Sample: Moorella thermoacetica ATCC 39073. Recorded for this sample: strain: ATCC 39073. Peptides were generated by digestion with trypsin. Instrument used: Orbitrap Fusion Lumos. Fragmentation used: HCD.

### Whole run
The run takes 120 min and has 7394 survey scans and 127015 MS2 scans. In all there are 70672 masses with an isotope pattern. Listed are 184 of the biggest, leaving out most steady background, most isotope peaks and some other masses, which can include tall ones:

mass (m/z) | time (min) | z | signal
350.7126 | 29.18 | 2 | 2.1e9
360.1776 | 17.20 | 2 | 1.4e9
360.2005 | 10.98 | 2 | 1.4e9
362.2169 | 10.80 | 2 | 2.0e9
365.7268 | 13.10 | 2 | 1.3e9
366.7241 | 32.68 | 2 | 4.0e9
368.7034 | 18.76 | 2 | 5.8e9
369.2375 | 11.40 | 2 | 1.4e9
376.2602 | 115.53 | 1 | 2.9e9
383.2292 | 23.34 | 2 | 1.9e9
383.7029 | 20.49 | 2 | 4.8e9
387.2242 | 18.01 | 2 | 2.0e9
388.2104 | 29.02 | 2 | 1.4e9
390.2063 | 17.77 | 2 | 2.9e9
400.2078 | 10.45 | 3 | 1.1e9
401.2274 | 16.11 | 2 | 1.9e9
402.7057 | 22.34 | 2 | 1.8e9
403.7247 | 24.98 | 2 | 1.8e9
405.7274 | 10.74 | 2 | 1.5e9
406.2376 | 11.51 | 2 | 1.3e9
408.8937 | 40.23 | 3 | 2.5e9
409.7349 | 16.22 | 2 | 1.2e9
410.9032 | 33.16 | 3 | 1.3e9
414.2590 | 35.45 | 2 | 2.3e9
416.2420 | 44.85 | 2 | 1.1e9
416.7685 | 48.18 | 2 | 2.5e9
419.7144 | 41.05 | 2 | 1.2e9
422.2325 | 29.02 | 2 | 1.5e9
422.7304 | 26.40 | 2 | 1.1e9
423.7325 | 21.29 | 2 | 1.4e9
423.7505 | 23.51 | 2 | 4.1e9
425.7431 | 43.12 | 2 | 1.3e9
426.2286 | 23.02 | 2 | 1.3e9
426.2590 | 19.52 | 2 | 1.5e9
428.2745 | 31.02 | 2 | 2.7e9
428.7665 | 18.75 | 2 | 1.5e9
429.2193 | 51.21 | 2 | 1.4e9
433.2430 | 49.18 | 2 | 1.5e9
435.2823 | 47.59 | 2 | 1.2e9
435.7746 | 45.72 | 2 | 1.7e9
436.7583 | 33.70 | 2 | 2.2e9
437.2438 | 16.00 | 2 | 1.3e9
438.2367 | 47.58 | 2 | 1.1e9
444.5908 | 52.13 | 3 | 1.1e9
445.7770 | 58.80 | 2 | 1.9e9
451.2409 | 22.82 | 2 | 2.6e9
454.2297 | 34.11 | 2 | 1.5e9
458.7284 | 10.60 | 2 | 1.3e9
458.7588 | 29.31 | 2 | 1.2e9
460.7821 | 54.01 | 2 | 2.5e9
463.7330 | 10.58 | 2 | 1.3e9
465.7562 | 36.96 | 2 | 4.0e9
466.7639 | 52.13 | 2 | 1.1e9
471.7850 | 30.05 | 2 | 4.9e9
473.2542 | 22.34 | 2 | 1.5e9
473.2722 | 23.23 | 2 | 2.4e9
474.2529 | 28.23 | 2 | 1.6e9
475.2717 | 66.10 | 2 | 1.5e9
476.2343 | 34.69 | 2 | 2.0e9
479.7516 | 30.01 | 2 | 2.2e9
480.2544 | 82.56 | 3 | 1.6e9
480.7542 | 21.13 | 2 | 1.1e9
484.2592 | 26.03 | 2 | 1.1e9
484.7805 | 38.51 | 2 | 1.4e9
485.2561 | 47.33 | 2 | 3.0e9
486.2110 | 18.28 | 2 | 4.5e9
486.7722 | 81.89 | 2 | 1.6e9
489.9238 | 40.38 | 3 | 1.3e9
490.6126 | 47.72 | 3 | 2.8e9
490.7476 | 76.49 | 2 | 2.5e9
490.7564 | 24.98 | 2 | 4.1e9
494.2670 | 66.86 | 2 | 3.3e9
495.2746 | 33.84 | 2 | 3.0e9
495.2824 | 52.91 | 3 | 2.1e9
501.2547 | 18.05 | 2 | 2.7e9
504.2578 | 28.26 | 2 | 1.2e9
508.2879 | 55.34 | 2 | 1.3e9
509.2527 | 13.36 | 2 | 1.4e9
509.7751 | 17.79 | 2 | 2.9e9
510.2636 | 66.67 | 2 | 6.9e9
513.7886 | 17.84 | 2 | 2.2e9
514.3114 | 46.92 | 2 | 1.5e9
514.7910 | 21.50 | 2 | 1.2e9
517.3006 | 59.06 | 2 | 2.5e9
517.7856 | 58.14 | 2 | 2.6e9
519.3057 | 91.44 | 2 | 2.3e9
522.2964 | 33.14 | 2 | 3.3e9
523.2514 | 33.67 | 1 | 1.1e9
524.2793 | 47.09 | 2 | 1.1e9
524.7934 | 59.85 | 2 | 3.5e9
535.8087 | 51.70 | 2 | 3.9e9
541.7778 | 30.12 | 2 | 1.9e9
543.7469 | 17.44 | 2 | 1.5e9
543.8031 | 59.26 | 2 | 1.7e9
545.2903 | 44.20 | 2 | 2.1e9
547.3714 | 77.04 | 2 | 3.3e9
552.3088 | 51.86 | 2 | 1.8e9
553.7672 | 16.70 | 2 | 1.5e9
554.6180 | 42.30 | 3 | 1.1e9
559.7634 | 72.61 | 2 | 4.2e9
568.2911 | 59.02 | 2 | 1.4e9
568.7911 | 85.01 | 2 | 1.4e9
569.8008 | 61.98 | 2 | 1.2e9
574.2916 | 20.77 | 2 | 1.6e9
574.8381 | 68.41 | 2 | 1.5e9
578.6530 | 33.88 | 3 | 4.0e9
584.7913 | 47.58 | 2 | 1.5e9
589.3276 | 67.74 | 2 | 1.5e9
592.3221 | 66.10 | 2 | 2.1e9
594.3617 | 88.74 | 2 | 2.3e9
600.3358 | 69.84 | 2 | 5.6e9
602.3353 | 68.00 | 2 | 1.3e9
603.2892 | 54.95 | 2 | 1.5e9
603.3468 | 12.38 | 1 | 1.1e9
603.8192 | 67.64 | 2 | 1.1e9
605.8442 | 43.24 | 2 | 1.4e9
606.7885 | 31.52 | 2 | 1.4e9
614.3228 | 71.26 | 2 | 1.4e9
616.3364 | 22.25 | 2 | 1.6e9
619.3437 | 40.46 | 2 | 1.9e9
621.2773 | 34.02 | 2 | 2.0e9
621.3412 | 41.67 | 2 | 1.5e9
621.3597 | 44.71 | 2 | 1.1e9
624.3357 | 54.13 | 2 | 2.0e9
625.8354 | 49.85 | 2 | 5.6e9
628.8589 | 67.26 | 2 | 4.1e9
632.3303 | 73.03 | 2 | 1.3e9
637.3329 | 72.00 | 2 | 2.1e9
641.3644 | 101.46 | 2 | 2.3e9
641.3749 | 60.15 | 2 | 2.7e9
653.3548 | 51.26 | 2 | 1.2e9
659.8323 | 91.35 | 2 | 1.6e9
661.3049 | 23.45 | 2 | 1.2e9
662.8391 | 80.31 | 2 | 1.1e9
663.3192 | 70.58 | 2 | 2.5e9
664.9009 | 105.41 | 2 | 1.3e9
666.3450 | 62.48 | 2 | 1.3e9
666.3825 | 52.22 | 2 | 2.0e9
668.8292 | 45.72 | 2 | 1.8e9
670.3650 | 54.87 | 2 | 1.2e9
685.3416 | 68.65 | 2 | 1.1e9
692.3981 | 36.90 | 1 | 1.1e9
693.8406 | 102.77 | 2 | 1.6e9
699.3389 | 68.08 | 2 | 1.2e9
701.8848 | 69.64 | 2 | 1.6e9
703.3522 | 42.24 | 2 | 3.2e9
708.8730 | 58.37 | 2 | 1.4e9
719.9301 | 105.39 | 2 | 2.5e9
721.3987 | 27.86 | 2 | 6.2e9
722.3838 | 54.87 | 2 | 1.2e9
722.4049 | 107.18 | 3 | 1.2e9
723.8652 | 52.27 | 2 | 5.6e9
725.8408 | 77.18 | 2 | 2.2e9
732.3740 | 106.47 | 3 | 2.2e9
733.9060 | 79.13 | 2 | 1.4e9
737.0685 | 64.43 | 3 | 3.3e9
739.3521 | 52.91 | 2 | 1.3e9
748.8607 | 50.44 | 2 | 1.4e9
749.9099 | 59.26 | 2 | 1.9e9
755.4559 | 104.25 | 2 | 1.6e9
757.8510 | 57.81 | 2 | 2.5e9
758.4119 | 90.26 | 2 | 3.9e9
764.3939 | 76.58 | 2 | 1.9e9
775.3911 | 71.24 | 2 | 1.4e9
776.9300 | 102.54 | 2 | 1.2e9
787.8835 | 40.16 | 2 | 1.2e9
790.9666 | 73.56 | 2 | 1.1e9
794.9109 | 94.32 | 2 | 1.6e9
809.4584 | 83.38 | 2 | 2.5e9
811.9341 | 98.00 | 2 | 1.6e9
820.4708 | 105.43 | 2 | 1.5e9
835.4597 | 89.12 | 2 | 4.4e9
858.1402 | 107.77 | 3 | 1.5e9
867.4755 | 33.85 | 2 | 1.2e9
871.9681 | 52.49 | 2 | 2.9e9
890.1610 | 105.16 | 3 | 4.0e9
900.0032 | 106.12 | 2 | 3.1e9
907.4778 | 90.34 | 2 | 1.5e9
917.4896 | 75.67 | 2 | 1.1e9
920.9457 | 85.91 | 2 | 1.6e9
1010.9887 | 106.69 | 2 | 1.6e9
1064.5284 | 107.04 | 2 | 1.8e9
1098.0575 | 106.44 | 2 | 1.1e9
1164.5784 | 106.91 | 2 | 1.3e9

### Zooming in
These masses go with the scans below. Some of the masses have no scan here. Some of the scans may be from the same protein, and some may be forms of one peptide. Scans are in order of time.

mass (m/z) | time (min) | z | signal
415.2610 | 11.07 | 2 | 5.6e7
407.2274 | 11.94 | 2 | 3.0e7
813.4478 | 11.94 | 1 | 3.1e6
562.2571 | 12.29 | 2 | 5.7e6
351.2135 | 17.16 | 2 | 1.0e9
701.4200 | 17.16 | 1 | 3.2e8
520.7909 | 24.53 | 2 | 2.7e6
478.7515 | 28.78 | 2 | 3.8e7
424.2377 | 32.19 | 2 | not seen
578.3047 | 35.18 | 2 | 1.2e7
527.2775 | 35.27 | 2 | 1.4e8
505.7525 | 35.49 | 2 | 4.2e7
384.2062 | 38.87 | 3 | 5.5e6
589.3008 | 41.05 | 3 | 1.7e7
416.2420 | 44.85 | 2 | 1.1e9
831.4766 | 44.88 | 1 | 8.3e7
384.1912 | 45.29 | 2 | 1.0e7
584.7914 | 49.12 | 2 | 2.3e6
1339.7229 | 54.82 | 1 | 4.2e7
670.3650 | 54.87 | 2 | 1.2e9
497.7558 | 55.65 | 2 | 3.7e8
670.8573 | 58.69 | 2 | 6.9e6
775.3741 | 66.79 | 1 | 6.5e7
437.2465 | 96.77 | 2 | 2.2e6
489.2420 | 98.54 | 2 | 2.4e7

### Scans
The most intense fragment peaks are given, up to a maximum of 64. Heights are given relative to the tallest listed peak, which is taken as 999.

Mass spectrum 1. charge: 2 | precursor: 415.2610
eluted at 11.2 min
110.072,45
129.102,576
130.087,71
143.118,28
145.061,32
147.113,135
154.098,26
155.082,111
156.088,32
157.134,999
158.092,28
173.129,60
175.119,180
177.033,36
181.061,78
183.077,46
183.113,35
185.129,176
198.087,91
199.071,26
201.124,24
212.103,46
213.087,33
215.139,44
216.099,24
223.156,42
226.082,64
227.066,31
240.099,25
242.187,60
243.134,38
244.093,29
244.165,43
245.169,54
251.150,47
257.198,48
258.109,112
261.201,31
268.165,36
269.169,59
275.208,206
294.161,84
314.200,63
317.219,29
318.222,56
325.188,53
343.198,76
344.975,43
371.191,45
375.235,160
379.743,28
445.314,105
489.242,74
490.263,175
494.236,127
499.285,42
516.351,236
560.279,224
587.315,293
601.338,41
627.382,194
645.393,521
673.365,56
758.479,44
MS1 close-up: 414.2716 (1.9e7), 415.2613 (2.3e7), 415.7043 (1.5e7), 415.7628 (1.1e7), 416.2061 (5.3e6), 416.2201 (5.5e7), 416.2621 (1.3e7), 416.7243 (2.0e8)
Sequences that fit:
  AIEAGLKK | 99%
Peak assignments: {"129.10": "y1-H2O+", "130.09": "y1-NH3+", "147.11": "y1+", "157.13": "a2+", "185.13": "b2+", "215.14": "int. IE-CO", "240.10": "int. EAG-H2O", "242.19": "int. LK", "243.13": "int. IE", "257.20": "y2-H2O+", "258.11": "int. EAG", "275.21": "y2+", "371.19": "int. IEAG", "379.74": "y7++", "445.31": "y4+", "516.35": "y5+", "627.38": "y6-H2O+", "645.39": "y6+", "758.48": "y7+"}

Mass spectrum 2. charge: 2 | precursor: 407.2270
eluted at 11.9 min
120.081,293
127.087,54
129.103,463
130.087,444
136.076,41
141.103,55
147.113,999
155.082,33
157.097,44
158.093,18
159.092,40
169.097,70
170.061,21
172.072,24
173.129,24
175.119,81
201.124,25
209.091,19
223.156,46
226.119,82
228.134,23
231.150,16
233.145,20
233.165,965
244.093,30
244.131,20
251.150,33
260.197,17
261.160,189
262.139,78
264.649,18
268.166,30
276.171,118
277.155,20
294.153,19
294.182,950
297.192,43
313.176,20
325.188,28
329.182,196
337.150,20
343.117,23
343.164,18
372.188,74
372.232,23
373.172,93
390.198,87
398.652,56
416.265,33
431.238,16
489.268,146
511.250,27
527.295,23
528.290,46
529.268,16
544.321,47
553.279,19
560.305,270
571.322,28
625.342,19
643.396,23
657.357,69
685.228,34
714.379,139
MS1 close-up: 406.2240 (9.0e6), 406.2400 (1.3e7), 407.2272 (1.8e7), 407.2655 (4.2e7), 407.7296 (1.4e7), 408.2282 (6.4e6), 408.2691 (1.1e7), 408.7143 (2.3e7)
Sequences that fit:
  VGPAVQDK | 99%
Peak assignments: {"127.09": "int. GP-CO", "129.10": "a2+", "130.09": "y1-NH3+", "141.10": "int. PA-CO", "147.11": "y1+", "155.08": "int. GP", "157.10": "b2+", "169.10": "int. PA", "226.12": "int. GPA", "228.13": "int. VQ", "244.09": "int. QD", "244.13": "y2-H2O+", "262.14": "y2+", "268.17": "int. PAV", "297.19": "a4+", "325.19": "b4+", "329.18": "y6++", "343.16": "int. VQD", "372.19": "y3-H2O+", "373.17": "y3-NH3+", "390.20": "y3+", "489.27": "y4+", "511.25": "int. PAVQD", "560.31": "y5+", "657.36": "y6+", "714.38": "y7+"}

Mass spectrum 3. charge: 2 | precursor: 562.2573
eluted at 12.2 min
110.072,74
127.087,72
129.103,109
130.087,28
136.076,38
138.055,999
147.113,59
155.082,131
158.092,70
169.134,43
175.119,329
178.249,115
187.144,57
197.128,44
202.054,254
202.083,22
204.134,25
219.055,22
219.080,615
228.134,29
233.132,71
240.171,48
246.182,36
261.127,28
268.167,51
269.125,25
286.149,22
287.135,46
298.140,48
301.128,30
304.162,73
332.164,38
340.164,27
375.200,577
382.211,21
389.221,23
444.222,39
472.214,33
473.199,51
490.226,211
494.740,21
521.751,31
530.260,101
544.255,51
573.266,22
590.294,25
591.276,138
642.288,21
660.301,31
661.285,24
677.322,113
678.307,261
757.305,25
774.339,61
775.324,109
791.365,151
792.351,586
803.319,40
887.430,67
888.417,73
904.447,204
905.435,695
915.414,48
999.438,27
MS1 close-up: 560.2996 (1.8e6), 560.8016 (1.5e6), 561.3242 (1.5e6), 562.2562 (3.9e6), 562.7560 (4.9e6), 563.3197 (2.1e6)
Sequences that fit:
  AM[Oxidation]INSTN[Deamidated]AER | 99%
Peak assignments: {"155.08": "b2-CH4SO+", "158.09": "y1-NH3+", "175.12": "y1+", "202.08": "int. NS", "219.08": "b2+", "228.13": "int. IN", "233.13": "int. M[Oxidation]I-CO", "261.13": "int. M[Oxidation]I", "268.17": "b3-CH4SO+", "286.15": "y2-H2O+", "287.14": "y2-NH3+", "304.16": "y2+", "332.16": "b3+", "375.20": "y3+", "382.21": "b4-CH4SO+", "472.21": "y4-H2O+", "473.20": "y4-NH3+", "490.23": "y4+", "530.26": "precursor-CH4SO++", "573.27": "y5-H2O+", "591.28": "y5+", "660.30": "y6-H2O+", "661.29": "y6-NH3+", "678.31": "y6+", "774.34": "y7-H2O+", "775.32": "y7-NH3+", "792.35": "y7+", "803.32": "b8-NH3+", "887.43": "y8-H2O+", "905.44": "y8+"}

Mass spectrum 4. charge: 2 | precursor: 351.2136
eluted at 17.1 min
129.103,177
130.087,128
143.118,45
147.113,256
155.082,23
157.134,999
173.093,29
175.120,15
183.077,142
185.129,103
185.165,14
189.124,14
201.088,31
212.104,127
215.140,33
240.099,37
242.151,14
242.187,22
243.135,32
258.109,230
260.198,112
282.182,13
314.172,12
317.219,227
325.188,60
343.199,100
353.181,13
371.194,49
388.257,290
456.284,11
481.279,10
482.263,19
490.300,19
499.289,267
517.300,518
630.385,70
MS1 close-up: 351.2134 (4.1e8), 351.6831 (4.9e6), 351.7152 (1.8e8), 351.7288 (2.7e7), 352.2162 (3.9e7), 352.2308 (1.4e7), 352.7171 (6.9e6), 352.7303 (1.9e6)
Against scan 1, the neutral mass is about 128.09 Da lighter. The peaks in common include that scan's b2+ and y1+. Moved by the same mass: that scan's y4+ to 317.22 (y3+ here), y5+ to 388.26 (y4+ here), y6+ to 517.30 (y5+ here), y7+ to 630.39 (y6+ here).
Sequences that fit:
  AIEAGLK | 99%
Peak assignments: {"129.10": "y1-H2O+", "130.09": "y1-NH3+", "147.11": "y1+", "157.13": "a2+", "173.09": "int. EA-CO", "183.08": "int. EA-H2O", "185.13": "b2+", "201.09": "int. EA", "215.14": "int. IE-CO", "240.10": "int. EAG-H2O", "242.15": "int. AGL", "242.19": "y2-H2O+", "243.14": "int. IE", "258.11": "int. EAG", "260.20": "y2+", "314.17": "b3+", "317.22": "y3+", "371.19": "int. IEAG", "388.26": "y4+", "499.29": "y5-H2O+", "517.30": "y5+", "630.39": "y6+"}

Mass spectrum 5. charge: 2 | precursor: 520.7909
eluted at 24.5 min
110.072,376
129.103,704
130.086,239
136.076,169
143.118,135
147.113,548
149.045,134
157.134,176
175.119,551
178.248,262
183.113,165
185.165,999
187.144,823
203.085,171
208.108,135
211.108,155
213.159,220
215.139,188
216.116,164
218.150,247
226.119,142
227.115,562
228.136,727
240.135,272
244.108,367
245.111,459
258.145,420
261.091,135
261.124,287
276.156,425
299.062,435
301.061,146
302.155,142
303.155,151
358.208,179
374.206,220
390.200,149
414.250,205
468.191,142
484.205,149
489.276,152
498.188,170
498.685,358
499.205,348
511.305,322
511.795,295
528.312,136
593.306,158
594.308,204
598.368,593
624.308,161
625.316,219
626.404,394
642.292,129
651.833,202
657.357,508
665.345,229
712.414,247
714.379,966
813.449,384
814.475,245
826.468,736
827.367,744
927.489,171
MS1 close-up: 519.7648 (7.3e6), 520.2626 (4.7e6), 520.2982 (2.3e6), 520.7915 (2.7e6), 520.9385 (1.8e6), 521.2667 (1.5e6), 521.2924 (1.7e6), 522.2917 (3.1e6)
Against scan 2, this peptide measures about 227.13 Da heavier. The peaks in common include that scan's y1+, y3+, y6+ and y7+.
Sequences that fit:
  LNVGPAVQDK | 99%
Peak assignments: {"129.10": "y1-H2O+", "130.09": "y1-NH3+", "147.11": "y1+", "211.11": "b2-NH3+", "226.12": "int. GPA", "228.14": "b2+", "245.11": "y2-NH3+", "390.20": "y3+", "657.36": "y6+", "714.38": "y7+", "813.45": "y8+", "927.49": "y9+"}

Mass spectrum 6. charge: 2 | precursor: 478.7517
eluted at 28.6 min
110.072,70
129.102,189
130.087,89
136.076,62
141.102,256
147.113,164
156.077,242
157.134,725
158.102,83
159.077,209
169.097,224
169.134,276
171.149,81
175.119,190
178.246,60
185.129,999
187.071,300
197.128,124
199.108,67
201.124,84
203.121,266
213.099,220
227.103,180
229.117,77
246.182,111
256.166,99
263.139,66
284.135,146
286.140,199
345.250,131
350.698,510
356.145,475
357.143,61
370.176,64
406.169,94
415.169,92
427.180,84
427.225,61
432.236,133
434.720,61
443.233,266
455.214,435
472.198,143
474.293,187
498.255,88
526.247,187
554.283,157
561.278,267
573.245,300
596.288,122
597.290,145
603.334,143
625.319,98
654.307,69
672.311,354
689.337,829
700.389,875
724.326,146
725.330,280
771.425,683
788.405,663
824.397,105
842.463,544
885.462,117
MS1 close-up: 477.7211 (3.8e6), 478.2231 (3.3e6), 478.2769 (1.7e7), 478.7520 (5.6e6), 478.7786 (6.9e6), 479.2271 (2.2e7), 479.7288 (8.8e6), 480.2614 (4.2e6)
Sequences that fit:
  APVQEWAR | 99%
Peak assignments: {"141.10": "a2+", "169.10": "b2+", "175.12": "y1+", "432.24": "y3+", "434.72": "y7-NH3++", "443.23": "y7++", "561.28": "y4+", "672.31": "y5-NH3+", "689.34": "y5+", "788.41": "y6+", "885.46": "y7+"}

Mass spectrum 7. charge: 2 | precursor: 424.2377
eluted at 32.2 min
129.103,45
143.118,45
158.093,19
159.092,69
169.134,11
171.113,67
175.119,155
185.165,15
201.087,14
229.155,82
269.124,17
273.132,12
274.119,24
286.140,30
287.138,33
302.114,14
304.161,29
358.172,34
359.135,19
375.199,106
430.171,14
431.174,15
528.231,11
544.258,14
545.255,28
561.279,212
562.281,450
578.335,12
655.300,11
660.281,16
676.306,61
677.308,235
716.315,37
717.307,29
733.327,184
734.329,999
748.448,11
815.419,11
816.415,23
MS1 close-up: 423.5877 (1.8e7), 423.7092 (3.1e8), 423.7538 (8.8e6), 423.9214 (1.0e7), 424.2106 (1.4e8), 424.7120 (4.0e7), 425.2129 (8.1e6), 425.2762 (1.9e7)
Sequences that fit:
  M[Oxidation]LIIGER | 90%
Peak assignments: {"158.09": "y1-NH3+", "175.12": "y1+", "287.14": "y2-NH3+", "304.16": "y2+"}
Probable co-eluting peptide: IGDWAER [z=2] - b2+ 171.11, b3+ 286.14, y3+ 375.20, y4+ 561.28, y5+ 676.31, y6+ 733.33

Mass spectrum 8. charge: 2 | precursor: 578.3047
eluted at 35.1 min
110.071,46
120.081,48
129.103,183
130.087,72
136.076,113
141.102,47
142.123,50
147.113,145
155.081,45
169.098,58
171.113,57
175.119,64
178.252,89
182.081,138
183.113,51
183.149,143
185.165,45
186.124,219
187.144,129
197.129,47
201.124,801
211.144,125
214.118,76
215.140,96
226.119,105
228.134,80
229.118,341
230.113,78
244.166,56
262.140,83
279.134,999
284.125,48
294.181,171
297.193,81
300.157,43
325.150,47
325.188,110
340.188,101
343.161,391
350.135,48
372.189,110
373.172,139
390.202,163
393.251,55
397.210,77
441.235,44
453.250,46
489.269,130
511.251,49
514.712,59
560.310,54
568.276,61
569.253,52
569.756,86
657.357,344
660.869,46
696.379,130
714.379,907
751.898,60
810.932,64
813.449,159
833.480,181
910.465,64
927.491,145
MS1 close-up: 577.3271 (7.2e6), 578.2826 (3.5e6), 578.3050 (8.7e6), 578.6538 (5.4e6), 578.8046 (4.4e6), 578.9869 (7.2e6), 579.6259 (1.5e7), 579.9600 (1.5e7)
Relative to scan 5, this peptide measures about 115.03 Da heavier. Recurring here: that scan's y1+, y3+, y6+, y7+, y8+ and y9+. Shifted by that mass: that scan's b2+ to 343.16 (b3+ here).
Sequences that fit:
  DLNVGPAVQDK | 99%
Peak assignments: {"129.10": "y1-H2O+", "130.09": "y1-NH3+", "141.10": "int. PA-CO", "147.11": "y1+", "155.08": "int. GP", "169.10": "int. PA", "171.11": "int. AV", "186.12": "int. NV-CO", "201.12": "a2+", "214.12": "int. NV", "226.12": "int. GPA", "228.13": "int. LN", "229.12": "b2+", "262.14": "y2+", "325.15": "b3-H2O+", "325.19": "int. VGPA", "343.16": "b3+", "372.19": "y3-H2O+", "373.17": "y3-NH3+", "390.20": "y3+", "489.27": "y4+", "511.25": "int. PAVQD", "560.31": "y5+", "657.36": "y6+", "714.38": "y7+", "813.45": "y8+", "910.47": "y9-NH3+", "927.49": "y9+"}

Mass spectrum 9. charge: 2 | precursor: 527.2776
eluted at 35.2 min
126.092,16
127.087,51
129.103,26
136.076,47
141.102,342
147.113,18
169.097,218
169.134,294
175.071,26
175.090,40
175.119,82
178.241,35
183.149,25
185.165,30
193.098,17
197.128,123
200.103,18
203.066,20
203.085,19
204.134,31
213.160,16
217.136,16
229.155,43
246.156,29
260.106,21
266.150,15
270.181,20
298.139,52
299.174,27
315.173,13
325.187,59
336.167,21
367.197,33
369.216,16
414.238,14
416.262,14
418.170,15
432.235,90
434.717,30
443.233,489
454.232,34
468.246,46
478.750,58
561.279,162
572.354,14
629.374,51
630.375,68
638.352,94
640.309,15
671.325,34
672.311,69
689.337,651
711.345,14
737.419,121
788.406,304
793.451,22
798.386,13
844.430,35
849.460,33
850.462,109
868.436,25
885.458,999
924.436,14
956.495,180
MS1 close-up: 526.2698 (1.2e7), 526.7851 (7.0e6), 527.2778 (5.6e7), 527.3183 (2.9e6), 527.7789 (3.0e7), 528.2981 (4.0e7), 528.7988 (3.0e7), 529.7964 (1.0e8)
Compared with scan 6, this peptide measures about 97.05 Da heavier. Recurring here: that scan's y1+, y3+, y4+, y5+, y6+, y7+ and y7++. Shifted by that mass: that scan's b2+ to 266.15 (b3+ here).
Sequences that fit:
  PAPVQEWAR | 99%
Peak assignments: {"141.10": "a2+", "169.10": "b2+", "169.13": "int. PV-CO", "175.12": "y1+", "197.13": "int. PV", "246.16": "y2+", "266.15": "b3+", "325.19": "int. PVQ", "336.17": "y5-H2O++", "432.24": "y3+", "434.72": "y7-NH3++", "443.23": "y7++", "454.23": "int. PVQE", "478.75": "y8++", "561.28": "y4+", "640.31": "int. PVQEW", "671.33": "y5-H2O+", "672.31": "y5-NH3+", "689.34": "y5+", "711.35": "int. PVQEWA", "788.41": "y6+", "868.44": "y7-NH3+", "885.46": "y7+", "956.50": "y8+"}

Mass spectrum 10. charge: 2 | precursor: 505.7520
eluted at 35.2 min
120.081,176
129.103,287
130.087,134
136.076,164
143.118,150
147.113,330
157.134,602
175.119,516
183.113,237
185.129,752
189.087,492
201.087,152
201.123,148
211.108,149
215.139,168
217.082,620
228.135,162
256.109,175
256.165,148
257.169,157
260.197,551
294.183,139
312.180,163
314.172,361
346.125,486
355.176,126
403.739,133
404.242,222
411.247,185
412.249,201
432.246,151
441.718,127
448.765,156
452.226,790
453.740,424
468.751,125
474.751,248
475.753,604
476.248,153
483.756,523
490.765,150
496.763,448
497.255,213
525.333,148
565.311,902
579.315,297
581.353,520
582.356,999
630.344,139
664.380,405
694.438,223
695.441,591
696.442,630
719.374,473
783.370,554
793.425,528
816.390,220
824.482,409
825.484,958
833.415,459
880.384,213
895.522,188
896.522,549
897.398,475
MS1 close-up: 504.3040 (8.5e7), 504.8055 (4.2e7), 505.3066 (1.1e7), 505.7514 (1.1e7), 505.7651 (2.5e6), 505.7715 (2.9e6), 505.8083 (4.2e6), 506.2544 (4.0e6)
Sequences that fit:
  INGM[Oxidation]FGDIK | 90%
Peak assignments: {"120.08": "immonium F", "129.10": "y1-H2O+", "130.09": "y1-NH3+", "147.11": "y1+", "211.11": "b2-NH3+", "228.14": "b2+", "260.20": "y2+", "432.25": "y4+", "579.32": "y5+", "719.37": "y7-CH4SO+", "783.37": "y7+", "833.42": "y8-CH4SO+", "880.38": "y8-NH3+"}
Probable co-eluting peptide: LAELGLVHR [z=2] - y1+ 175.12, b2+ 185.13, y2+ 312.18, b3+ 314.17, y3+ 411.25, y5+ 581.35, y6+ 694.44

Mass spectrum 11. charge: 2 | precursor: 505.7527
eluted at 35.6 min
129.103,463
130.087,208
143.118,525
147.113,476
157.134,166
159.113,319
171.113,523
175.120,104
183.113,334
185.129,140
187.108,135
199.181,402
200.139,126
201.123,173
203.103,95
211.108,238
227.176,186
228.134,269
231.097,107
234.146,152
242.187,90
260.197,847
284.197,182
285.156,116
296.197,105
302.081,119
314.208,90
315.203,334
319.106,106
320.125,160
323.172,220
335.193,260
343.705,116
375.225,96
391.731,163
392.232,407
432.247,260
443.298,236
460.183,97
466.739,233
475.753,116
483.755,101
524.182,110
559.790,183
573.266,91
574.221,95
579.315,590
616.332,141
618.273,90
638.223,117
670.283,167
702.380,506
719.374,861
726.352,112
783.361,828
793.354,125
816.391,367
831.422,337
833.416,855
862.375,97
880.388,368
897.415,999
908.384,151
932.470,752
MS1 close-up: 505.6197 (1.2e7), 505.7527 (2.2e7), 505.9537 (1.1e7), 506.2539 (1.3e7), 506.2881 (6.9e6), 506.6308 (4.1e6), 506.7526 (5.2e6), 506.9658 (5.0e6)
Same precursor as scan 10 and at about the same time. Shared peaks include scan 10's b2+, y1+, y2+, y4+ and y5+.
Sequences that fit:
  INGM[Oxidation]FGDIK | 99%
Peak assignments: {"129.10": "y1-H2O+", "130.09": "y1-NH3+", "147.11": "y1+", "200.14": "a2+", "211.11": "b2-NH3+", "228.13": "b2+", "242.19": "y2-H2O+", "260.20": "y2+", "285.16": "b3+", "319.11": "int. NGM[Oxidation]", "320.13": "int. FGD", "375.23": "y3+", "432.25": "y4+", "579.32": "y5+", "618.27": "b6-H2O+", "719.37": "y7-CH4SO+", "726.35": "y6+", "833.42": "y8-CH4SO+", "880.39": "y8-NH3+", "897.42": "y8+"}
Probable co-eluting peptide: VALLSVTEGSDKPAK [z=3] - b2+ 171.11, b3+ 284.20, y3+ 315.20, y4+ 443.30, y7+ 702.38, y8+ 831.42, y9+ 932.47

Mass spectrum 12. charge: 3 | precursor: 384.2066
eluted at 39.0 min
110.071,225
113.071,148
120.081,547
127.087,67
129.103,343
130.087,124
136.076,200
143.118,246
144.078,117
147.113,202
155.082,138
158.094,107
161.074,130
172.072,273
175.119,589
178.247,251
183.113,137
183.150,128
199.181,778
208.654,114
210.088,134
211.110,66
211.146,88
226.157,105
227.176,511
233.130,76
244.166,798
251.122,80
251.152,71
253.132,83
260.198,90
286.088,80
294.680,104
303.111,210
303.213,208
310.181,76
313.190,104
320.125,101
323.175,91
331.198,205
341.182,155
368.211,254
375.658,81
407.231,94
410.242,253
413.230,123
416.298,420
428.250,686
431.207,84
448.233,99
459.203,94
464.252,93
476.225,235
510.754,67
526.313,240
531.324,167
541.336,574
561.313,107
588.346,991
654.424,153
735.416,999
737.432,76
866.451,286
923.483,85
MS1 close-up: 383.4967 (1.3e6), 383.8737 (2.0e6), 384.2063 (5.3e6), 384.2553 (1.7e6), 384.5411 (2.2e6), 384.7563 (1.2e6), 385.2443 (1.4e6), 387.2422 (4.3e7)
Sequences that fit:
  INGMFGDIKR | 99%
Peak assignments: {"120.08": "immonium F", "158.09": "y1-NH3+", "175.12": "y1+", "208.65": "y3++", "211.11": "b2-NH3+", "294.68": "y5++", "303.11": "int. NGM", "303.21": "y2+", "320.13": "int. FGD", "368.21": "y6++", "416.30": "y3+", "510.75": "y9-NH3++", "531.32": "y4+", "588.35": "y5+", "735.42": "y6+", "866.45": "y7+", "923.48": "y8+"}
Probable co-eluting peptide: LLIPSPK [z=2] - y1+ 147.11, b2+ 227.18, y2+ 244.17, y3+ 331.20, y4+ 428.25, y5+ 541.34, y6+ 654.42

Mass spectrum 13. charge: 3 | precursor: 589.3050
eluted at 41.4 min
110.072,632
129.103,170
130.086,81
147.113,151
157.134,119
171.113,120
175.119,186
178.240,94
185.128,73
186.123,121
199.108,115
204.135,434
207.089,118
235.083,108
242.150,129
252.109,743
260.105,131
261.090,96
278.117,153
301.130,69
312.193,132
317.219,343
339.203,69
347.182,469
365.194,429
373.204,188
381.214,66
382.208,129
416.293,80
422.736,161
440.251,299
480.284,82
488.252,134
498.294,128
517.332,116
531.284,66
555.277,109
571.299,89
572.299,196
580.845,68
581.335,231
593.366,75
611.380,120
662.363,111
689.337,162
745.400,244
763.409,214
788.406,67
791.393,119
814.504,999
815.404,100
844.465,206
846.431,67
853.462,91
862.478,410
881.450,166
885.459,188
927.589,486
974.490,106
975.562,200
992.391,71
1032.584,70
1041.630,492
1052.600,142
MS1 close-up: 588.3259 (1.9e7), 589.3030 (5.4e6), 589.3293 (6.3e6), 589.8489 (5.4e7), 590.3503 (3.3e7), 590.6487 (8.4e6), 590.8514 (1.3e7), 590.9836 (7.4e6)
Compared with scan 9, this peptide measures about 712.35 Da heavier. The peaks in common include scan 9's y1+, y5+, y6+ and y7+. Shifted by that mass: that scan's b2+ to 881.45 (b8+ here).
Sequences that fit:
  AIQERDPAPVQEWAR | 90%
Peak assignments: {"157.13": "a2+", "175.12": "y1+", "185.13": "b2+", "689.34": "y5+", "788.41": "y6+", "791.39": "y13++", "881.45": "b8+", "885.46": "y7+"}
Probable co-eluting peptide: HNLPSITVIGK [z=2] - y1+ 147.11, y2+ 204.14, b2+ 252.11, y3+ 317.22, b3+ 365.19, y5+ 517.33, b6+ 662.36, b7+ 763.41, y8+ 814.50, b8+ 862.48, y9+ 927.59, b9+ 975.56, b10+ 1032.58, y10+ 1041.63

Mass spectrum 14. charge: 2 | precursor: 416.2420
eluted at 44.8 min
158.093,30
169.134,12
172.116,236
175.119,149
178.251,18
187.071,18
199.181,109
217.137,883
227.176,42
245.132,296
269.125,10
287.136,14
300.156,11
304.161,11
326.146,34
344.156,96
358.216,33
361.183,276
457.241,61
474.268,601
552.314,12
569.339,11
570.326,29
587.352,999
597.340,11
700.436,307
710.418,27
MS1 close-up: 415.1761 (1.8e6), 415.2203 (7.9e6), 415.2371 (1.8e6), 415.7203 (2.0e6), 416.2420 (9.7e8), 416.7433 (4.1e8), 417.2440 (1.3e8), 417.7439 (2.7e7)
Sequences that fit:
  MLIIGER | 99%
Peak assignments: {"158.09": "y1-NH3+", "175.12": "y1+", "187.07": "int. GE", "199.18": "int. LI-CO", "217.14": "a2+", "227.18": "int. LI", "245.13": "b2+", "287.14": "y2-NH3+", "300.16": "int. IGE", "304.16": "y2+", "344.16": "y3-NH3+", "358.22": "b3+", "361.18": "y3+", "457.24": "y4-NH3+", "474.27": "y4+", "569.34": "y5-H2O+", "570.33": "y5-NH3+", "587.35": "y5+", "700.44": "y6+"}

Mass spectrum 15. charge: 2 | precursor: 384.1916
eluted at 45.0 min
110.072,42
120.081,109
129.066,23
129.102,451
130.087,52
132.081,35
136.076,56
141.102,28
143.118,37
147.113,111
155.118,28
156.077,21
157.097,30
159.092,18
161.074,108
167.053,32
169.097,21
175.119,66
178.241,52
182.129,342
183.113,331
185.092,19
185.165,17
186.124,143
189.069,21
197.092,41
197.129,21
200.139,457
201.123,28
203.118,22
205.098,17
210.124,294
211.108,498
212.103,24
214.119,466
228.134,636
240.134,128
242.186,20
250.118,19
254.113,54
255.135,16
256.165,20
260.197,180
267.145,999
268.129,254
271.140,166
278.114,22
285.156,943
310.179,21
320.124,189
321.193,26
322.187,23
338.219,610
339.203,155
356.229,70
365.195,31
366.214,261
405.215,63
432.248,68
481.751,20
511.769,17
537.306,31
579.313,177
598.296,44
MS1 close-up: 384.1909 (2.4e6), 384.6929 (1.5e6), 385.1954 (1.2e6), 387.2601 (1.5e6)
Sequences that fit:
  GMFGDIK | 40%
Peak assignments: {"120.08": "immonium F", "129.10": "y1-H2O+", "130.09": "y1-NH3+", "147.11": "y1+", "161.07": "a2+", "189.07": "b2+", "242.19": "y2-H2O+", "260.20": "y2+", "432.25": "y4+", "579.31": "y5+"}

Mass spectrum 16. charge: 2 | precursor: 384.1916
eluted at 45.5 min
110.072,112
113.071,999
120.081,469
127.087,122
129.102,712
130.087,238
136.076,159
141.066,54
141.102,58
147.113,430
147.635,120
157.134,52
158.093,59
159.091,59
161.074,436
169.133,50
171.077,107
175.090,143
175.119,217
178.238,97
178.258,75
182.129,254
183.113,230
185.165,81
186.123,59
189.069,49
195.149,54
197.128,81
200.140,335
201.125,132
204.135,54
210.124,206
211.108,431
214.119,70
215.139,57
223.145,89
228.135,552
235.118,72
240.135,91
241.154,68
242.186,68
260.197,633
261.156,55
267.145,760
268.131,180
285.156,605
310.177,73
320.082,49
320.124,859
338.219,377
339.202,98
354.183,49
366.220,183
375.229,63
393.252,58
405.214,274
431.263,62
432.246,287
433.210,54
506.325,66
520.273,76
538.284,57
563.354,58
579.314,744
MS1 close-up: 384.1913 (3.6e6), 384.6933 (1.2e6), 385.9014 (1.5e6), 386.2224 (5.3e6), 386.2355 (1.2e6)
Against scan 10, this peptide measures about 243.12 Da lighter. Recurring here: scan 10's y1+, y2+, y4+ and y5+.
Sequences that fit:
  GMFGDIK | 98%
Peak assignments: {"120.08": "immonium F", "129.10": "y1-H2O+", "130.09": "y1-NH3+", "147.11": "y1+", "161.07": "a2+", "189.07": "b2+", "242.19": "y2-H2O+", "260.20": "y2+", "320.12": "int. FGD", "432.25": "y4+", "433.21": "int. FGDI", "579.31": "y5+"}

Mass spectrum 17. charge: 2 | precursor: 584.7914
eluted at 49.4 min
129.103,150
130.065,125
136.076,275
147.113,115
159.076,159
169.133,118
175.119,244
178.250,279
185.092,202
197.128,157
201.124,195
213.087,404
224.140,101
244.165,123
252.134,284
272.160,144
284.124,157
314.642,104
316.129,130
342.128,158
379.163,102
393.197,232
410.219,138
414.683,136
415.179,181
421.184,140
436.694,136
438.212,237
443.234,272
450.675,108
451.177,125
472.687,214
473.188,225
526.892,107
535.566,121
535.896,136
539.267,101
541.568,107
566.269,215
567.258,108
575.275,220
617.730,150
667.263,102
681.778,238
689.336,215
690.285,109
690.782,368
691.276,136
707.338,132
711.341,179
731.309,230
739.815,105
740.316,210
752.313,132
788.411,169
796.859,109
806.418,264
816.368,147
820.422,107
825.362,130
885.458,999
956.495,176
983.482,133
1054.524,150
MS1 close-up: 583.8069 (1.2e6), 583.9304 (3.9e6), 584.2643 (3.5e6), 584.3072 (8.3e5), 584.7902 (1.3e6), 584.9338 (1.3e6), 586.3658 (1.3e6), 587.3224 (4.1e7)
Compared with scan 9, this peptide measures about 115.03 Da heavier. Shared peaks include scan 9's y1+, y5+, y6+, y7+, y7++ and y8+. Moved by the same mass: that scan's b2+ to 284.12 (b3+ here).
Sequences that fit:
  DPAPVQEWAR | 99%
Peak assignments: {"175.12": "y1+", "185.09": "a2+", "213.09": "b2+", "284.12": "b3+", "443.23": "y7++", "689.34": "y5+", "788.41": "y6+", "885.46": "y7+", "956.50": "y8+"}

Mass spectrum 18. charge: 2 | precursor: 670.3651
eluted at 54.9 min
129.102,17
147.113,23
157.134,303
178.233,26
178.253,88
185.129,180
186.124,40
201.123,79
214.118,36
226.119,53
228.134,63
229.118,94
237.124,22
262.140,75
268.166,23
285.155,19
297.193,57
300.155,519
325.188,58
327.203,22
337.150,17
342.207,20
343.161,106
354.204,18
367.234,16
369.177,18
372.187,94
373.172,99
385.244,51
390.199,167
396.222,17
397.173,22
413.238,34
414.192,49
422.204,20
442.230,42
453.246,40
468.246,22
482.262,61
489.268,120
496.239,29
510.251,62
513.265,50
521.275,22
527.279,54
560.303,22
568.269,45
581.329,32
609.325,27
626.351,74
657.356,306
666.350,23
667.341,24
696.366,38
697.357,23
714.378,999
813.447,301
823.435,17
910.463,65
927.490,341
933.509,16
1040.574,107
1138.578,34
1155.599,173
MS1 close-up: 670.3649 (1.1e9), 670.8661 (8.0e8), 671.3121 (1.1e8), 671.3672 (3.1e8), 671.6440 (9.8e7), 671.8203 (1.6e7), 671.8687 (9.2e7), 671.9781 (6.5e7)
Against scan 8, this peptide measures about 184.12 Da heavier. Recurring here: scan 8's y2+, y3+, y4+, y5+, y6+, y7+, y8+ and y9+. Moved by the same mass: scan 8's b2+ to 413.24 (b4+ here), b3+ to 527.28 (b5+ here).
Sequences that fit:
  ALDLNVGPAVQDK | 99%
Peak assignments: {"129.10": "y1-H2O+", "147.11": "y1+", "157.13": "a2+", "185.13": "b2+", "186.12": "int. NV-CO", "201.12": "int. LD-CO", "214.12": "int. NV", "226.12": "int. GPA", "228.13": "int. LN", "229.12": "int. LD", "262.14": "y2+", "268.17": "int. PAV", "300.16": "b3+", "325.19": "int. VGPA", "327.20": "int. LNV", "343.16": "int. DLN", "372.19": "y3-H2O+", "373.17": "y3-NH3+", "385.24": "a4+", "390.20": "y3+", "396.22": "int. PAVQ", "413.24": "b4+", "442.23": "int. DLNV", "489.27": "y4+", "510.25": "b5-NH3+", "527.28": "b5+", "560.30": "y5+", "609.33": "b6-NH3+", "626.35": "b6+", "657.36": "y6+", "666.35": "b7-NH3+", "696.37": "y7-H2O+", "697.36": "y7-NH3+", "714.38": "y7+", "813.45": "y8+", "910.46": "y9-NH3+", "927.49": "y9+", "933.51": "b10-NH3+", "1040.57": "y10+", "1138.58": "y11-NH3+", "1155.60": "y11+"}

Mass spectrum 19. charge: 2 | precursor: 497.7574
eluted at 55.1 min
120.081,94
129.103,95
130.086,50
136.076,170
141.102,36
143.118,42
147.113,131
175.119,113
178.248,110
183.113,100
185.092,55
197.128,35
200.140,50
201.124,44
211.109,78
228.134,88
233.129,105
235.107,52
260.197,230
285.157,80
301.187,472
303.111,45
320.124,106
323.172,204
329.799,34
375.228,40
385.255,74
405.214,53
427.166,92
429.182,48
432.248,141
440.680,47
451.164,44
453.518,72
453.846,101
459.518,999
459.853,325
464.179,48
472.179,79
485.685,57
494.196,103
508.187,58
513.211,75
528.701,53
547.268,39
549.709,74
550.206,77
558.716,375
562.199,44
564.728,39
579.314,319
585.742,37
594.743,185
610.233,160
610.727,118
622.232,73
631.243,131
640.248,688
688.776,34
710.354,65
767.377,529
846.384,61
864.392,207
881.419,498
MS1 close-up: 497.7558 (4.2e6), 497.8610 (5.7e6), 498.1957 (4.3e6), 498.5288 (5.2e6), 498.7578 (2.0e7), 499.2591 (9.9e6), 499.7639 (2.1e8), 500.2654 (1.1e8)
Relative to scan 10, the neutral mass is about 15.99 Da lighter. The peaks in common include scan 10's b2+, y1+, y2+, y4+ and y5+. Shifted by that mass: that scan's y7+ to 767.38.
Sequences that fit:
  INGMFGDIK | 99%
Peak assignments: {"120.08": "immonium F", "129.10": "y1-H2O+", "130.09": "y1-NH3+", "147.11": "y1+", "200.14": "a2+", "211.11": "b2-NH3+", "228.13": "b2+", "260.20": "y2+", "285.16": "b3+", "303.11": "int. NGM", "320.12": "int. FGD", "375.23": "y3+", "432.25": "y4+", "451.16": "int. MFGD", "579.31": "y5+", "710.35": "y6+", "767.38": "y7+", "864.39": "y8-NH3+", "881.42": "y8+"}

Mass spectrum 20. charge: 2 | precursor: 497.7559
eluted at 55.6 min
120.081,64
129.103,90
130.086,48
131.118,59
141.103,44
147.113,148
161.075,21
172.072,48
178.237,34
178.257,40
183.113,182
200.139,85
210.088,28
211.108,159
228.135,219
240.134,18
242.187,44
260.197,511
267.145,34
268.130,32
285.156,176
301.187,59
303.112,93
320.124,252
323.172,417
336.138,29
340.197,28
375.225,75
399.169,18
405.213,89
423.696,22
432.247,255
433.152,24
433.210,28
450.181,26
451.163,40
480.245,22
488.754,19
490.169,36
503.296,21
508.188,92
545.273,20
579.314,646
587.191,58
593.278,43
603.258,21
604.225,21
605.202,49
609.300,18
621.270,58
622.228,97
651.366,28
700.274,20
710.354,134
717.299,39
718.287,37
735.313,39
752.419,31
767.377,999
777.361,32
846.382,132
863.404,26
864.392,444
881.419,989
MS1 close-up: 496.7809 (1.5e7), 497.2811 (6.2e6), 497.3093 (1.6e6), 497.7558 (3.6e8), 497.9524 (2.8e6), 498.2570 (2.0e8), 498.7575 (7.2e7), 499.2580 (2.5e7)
The same precursor as scan 19 and at about the same time. The peaks in common include scan 19's y1+, y2+, y3+, y4+, y5+, y6+, y7+ and y8+.
Sequences that fit:
  INGMFGDIK | 99%
Peak assignments: {"120.08": "immonium F", "129.10": "y1-H2O+", "130.09": "y1-NH3+", "147.11": "y1+", "172.07": "int. NG", "200.14": "a2+", "211.11": "b2-NH3+", "228.14": "b2+", "242.19": "y2-H2O+", "260.20": "y2+", "267.15": "b3-H2O+", "268.13": "b3-NH3+", "285.16": "b3+", "303.11": "int. NGM", "320.12": "int. FGD", "336.14": "int. GMF", "375.23": "y3+", "399.17": "b4-NH3+", "432.25": "y4+", "433.21": "int. FGDI", "450.18": "int. NGMF", "451.16": "int. MFGD", "488.75": "precursor-H2O++", "579.31": "y5+", "603.26": "b6-NH3+", "710.35": "y6+", "717.30": "b7-H2O+", "718.29": "b7-NH3+", "735.31": "b7+", "767.38": "y7+", "863.40": "y8-H2O+", "864.39": "y8-NH3+", "881.42": "y8+"}

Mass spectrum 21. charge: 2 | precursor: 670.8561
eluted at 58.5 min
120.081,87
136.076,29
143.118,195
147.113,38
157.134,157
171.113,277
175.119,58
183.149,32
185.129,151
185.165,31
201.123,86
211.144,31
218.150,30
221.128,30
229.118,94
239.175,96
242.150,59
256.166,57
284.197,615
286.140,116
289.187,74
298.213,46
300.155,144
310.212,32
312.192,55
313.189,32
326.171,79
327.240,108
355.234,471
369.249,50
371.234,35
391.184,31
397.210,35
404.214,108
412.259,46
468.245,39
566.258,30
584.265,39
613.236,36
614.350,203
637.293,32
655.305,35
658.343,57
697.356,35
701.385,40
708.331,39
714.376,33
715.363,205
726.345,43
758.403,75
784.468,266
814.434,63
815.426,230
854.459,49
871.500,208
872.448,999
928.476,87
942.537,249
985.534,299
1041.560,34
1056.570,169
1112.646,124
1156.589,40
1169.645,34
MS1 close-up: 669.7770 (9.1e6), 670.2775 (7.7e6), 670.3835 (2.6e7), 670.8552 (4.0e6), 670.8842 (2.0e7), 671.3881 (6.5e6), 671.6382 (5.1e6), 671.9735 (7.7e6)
Against scan 18, the neutral mass is about 0.98 Da heavier. Shared peaks include scan 18's b2+, b3+ and y1+. Moved by the same mass: scan 18's y3+ to 391.18, y6+ to 658.34, y7+ to 715.36, y8+ to 814.43, y9+ to 928.48.
Sequences that fit:
  ALDLNVGPAVQ[Deamidated]DK | 85%
Peak assignments: {"147.11": "y1+", "157.13": "a2+", "185.13": "b2+", "300.16": "b3+", "391.18": "y3+", "658.34": "y6+", "697.36": "y7-H2O+", "715.36": "y7+", "814.43": "y8+", "928.48": "y9+", "1041.56": "y10+", "1156.59": "y11+"}

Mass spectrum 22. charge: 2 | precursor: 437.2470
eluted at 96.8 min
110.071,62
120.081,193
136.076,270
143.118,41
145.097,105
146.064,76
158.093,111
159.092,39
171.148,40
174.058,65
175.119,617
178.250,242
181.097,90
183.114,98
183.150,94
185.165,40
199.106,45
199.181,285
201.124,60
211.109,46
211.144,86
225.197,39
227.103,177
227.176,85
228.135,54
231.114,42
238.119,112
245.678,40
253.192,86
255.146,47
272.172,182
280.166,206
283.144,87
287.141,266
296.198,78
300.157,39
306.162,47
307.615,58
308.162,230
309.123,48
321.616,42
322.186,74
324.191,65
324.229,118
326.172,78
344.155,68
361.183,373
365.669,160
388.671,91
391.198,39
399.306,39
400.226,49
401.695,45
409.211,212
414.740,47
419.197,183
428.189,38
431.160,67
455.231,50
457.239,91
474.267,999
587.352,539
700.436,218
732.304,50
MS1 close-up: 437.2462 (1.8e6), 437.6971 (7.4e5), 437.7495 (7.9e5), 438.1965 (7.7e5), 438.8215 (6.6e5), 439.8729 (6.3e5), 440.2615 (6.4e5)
Compared with scan 14, the neutral mass is about 42.01 Da heavier. Shared peaks include that scan's y1+, y3+, y4+, y5+ and y6+. Moved by the same mass: scan 14's b2+ to 287.14, b3+ to 400.23.
Sequences that fit:
  [Acetyl]-MLIIGER | 99%
Peak assignments: {"146.06": "a1+", "158.09": "y1-NH3+", "174.06": "b1+", "175.12": "y1+", "199.18": "int. LI-CO", "227.18": "int. LI", "287.14": "b2+", "300.16": "int. IGE", "344.16": "y3-NH3+", "361.18": "y3+", "400.23": "b3+", "457.24": "y4-NH3+", "474.27": "y4+", "587.35": "y5+", "700.44": "y6+"}

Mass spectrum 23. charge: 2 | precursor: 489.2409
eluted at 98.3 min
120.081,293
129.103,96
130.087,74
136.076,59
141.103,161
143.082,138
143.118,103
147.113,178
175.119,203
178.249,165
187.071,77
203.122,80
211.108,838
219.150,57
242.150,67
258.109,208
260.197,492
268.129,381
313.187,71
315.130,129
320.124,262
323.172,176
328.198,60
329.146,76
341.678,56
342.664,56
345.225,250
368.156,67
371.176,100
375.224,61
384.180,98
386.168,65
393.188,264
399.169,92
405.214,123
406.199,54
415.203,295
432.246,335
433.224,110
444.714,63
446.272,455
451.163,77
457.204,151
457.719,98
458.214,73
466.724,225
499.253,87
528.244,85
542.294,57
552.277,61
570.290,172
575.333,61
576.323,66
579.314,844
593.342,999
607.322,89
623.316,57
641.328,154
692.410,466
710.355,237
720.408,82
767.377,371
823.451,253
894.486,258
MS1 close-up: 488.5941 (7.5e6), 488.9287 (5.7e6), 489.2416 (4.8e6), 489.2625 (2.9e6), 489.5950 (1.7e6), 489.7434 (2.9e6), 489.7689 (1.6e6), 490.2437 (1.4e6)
Against scan 20, the neutral mass is about 17.03 Da lighter. Shared peaks include scan 20's y1+, y2+, y3+, y4+, y5+, y6+ and y7+. Shifted by that mass: that scan's b2+ to 211.11, b3+ to 268.13.
Sequences that fit:
  IN[Ammonia-loss]GMFGDIK | 75%
Peak assignments: {"120.08": "immonium F", "129.10": "y1-H2O+", "130.09": "y1-NH3+", "147.11": "y1+", "211.11": "b2+", "260.20": "y2+", "268.13": "b3+", "320.12": "int. FGD", "371.18": "a4+", "375.22": "y3+", "399.17": "b4+", "432.25": "y4+", "451.16": "int. MFGD", "579.31": "y5+", "710.36": "y6+", "767.38": "y7+"}

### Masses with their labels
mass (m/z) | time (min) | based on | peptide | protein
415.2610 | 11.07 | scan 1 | AIEAGLKK | acsE
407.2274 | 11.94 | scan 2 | VGPAVQDK | acsE
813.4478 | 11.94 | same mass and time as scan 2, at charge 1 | VGPAVQDK | acsE
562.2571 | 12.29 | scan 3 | AM[Oxidation]INSTN[Deamidated]AER | acsE
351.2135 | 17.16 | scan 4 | AIEAGLK | acsE
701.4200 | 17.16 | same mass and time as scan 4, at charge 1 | AIEAGLK | acsE
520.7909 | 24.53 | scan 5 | LNVGPAVQDK | acsE
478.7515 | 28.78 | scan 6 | APVQEWAR | acsE
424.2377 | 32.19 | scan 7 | M[Oxidation]LIIGER | acsE
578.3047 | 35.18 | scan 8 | DLNVGPAVQDK | acsE
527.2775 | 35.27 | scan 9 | PAPVQEWAR | acsE
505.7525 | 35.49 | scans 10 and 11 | INGM[Oxidation]FGDIK | acsE
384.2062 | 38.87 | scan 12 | INGMFGDIKR | acsE
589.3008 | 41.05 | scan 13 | AIQERDPAPVQEWAR | acsE
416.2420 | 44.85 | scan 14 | MLIIGER | acsE
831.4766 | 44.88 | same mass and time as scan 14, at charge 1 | MLIIGER | acsE
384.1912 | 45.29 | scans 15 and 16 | GMFGDIK | acsE
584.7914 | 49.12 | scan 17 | DPAPVQEWAR | acsE
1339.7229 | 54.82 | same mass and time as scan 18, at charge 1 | ALDLNVGPAVQDK | acsE
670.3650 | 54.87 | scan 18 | ALDLNVGPAVQDK | acsE
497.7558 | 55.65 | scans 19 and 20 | INGMFGDIK | acsE
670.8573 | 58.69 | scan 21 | ALDLNVGPAVQ[Deamidated]DK | acsE
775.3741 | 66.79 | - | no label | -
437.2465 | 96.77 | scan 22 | [Acetyl]-MLIIGER | acsE
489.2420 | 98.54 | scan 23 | IN[Ammonia-loss]GMFGDIK (uncertain) | acsE, if the peptide is right

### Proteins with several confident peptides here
- Scans 1, 2, 3, 4, 5, 6, 7, 8, 9, 10, 11, 12, 13, 14, 16, 17, 18, 19, 20, 21 and 22: 15 peptides of 5-methyltetrahydrofolate:corrinoid/iron-sulfur protein co-methyltransferase (acsE, Q46389). These scans cover residues 1-32, 41-53, 81-88 and 93-102 of its 262 residues. Scans 15 and 23 may belong here too.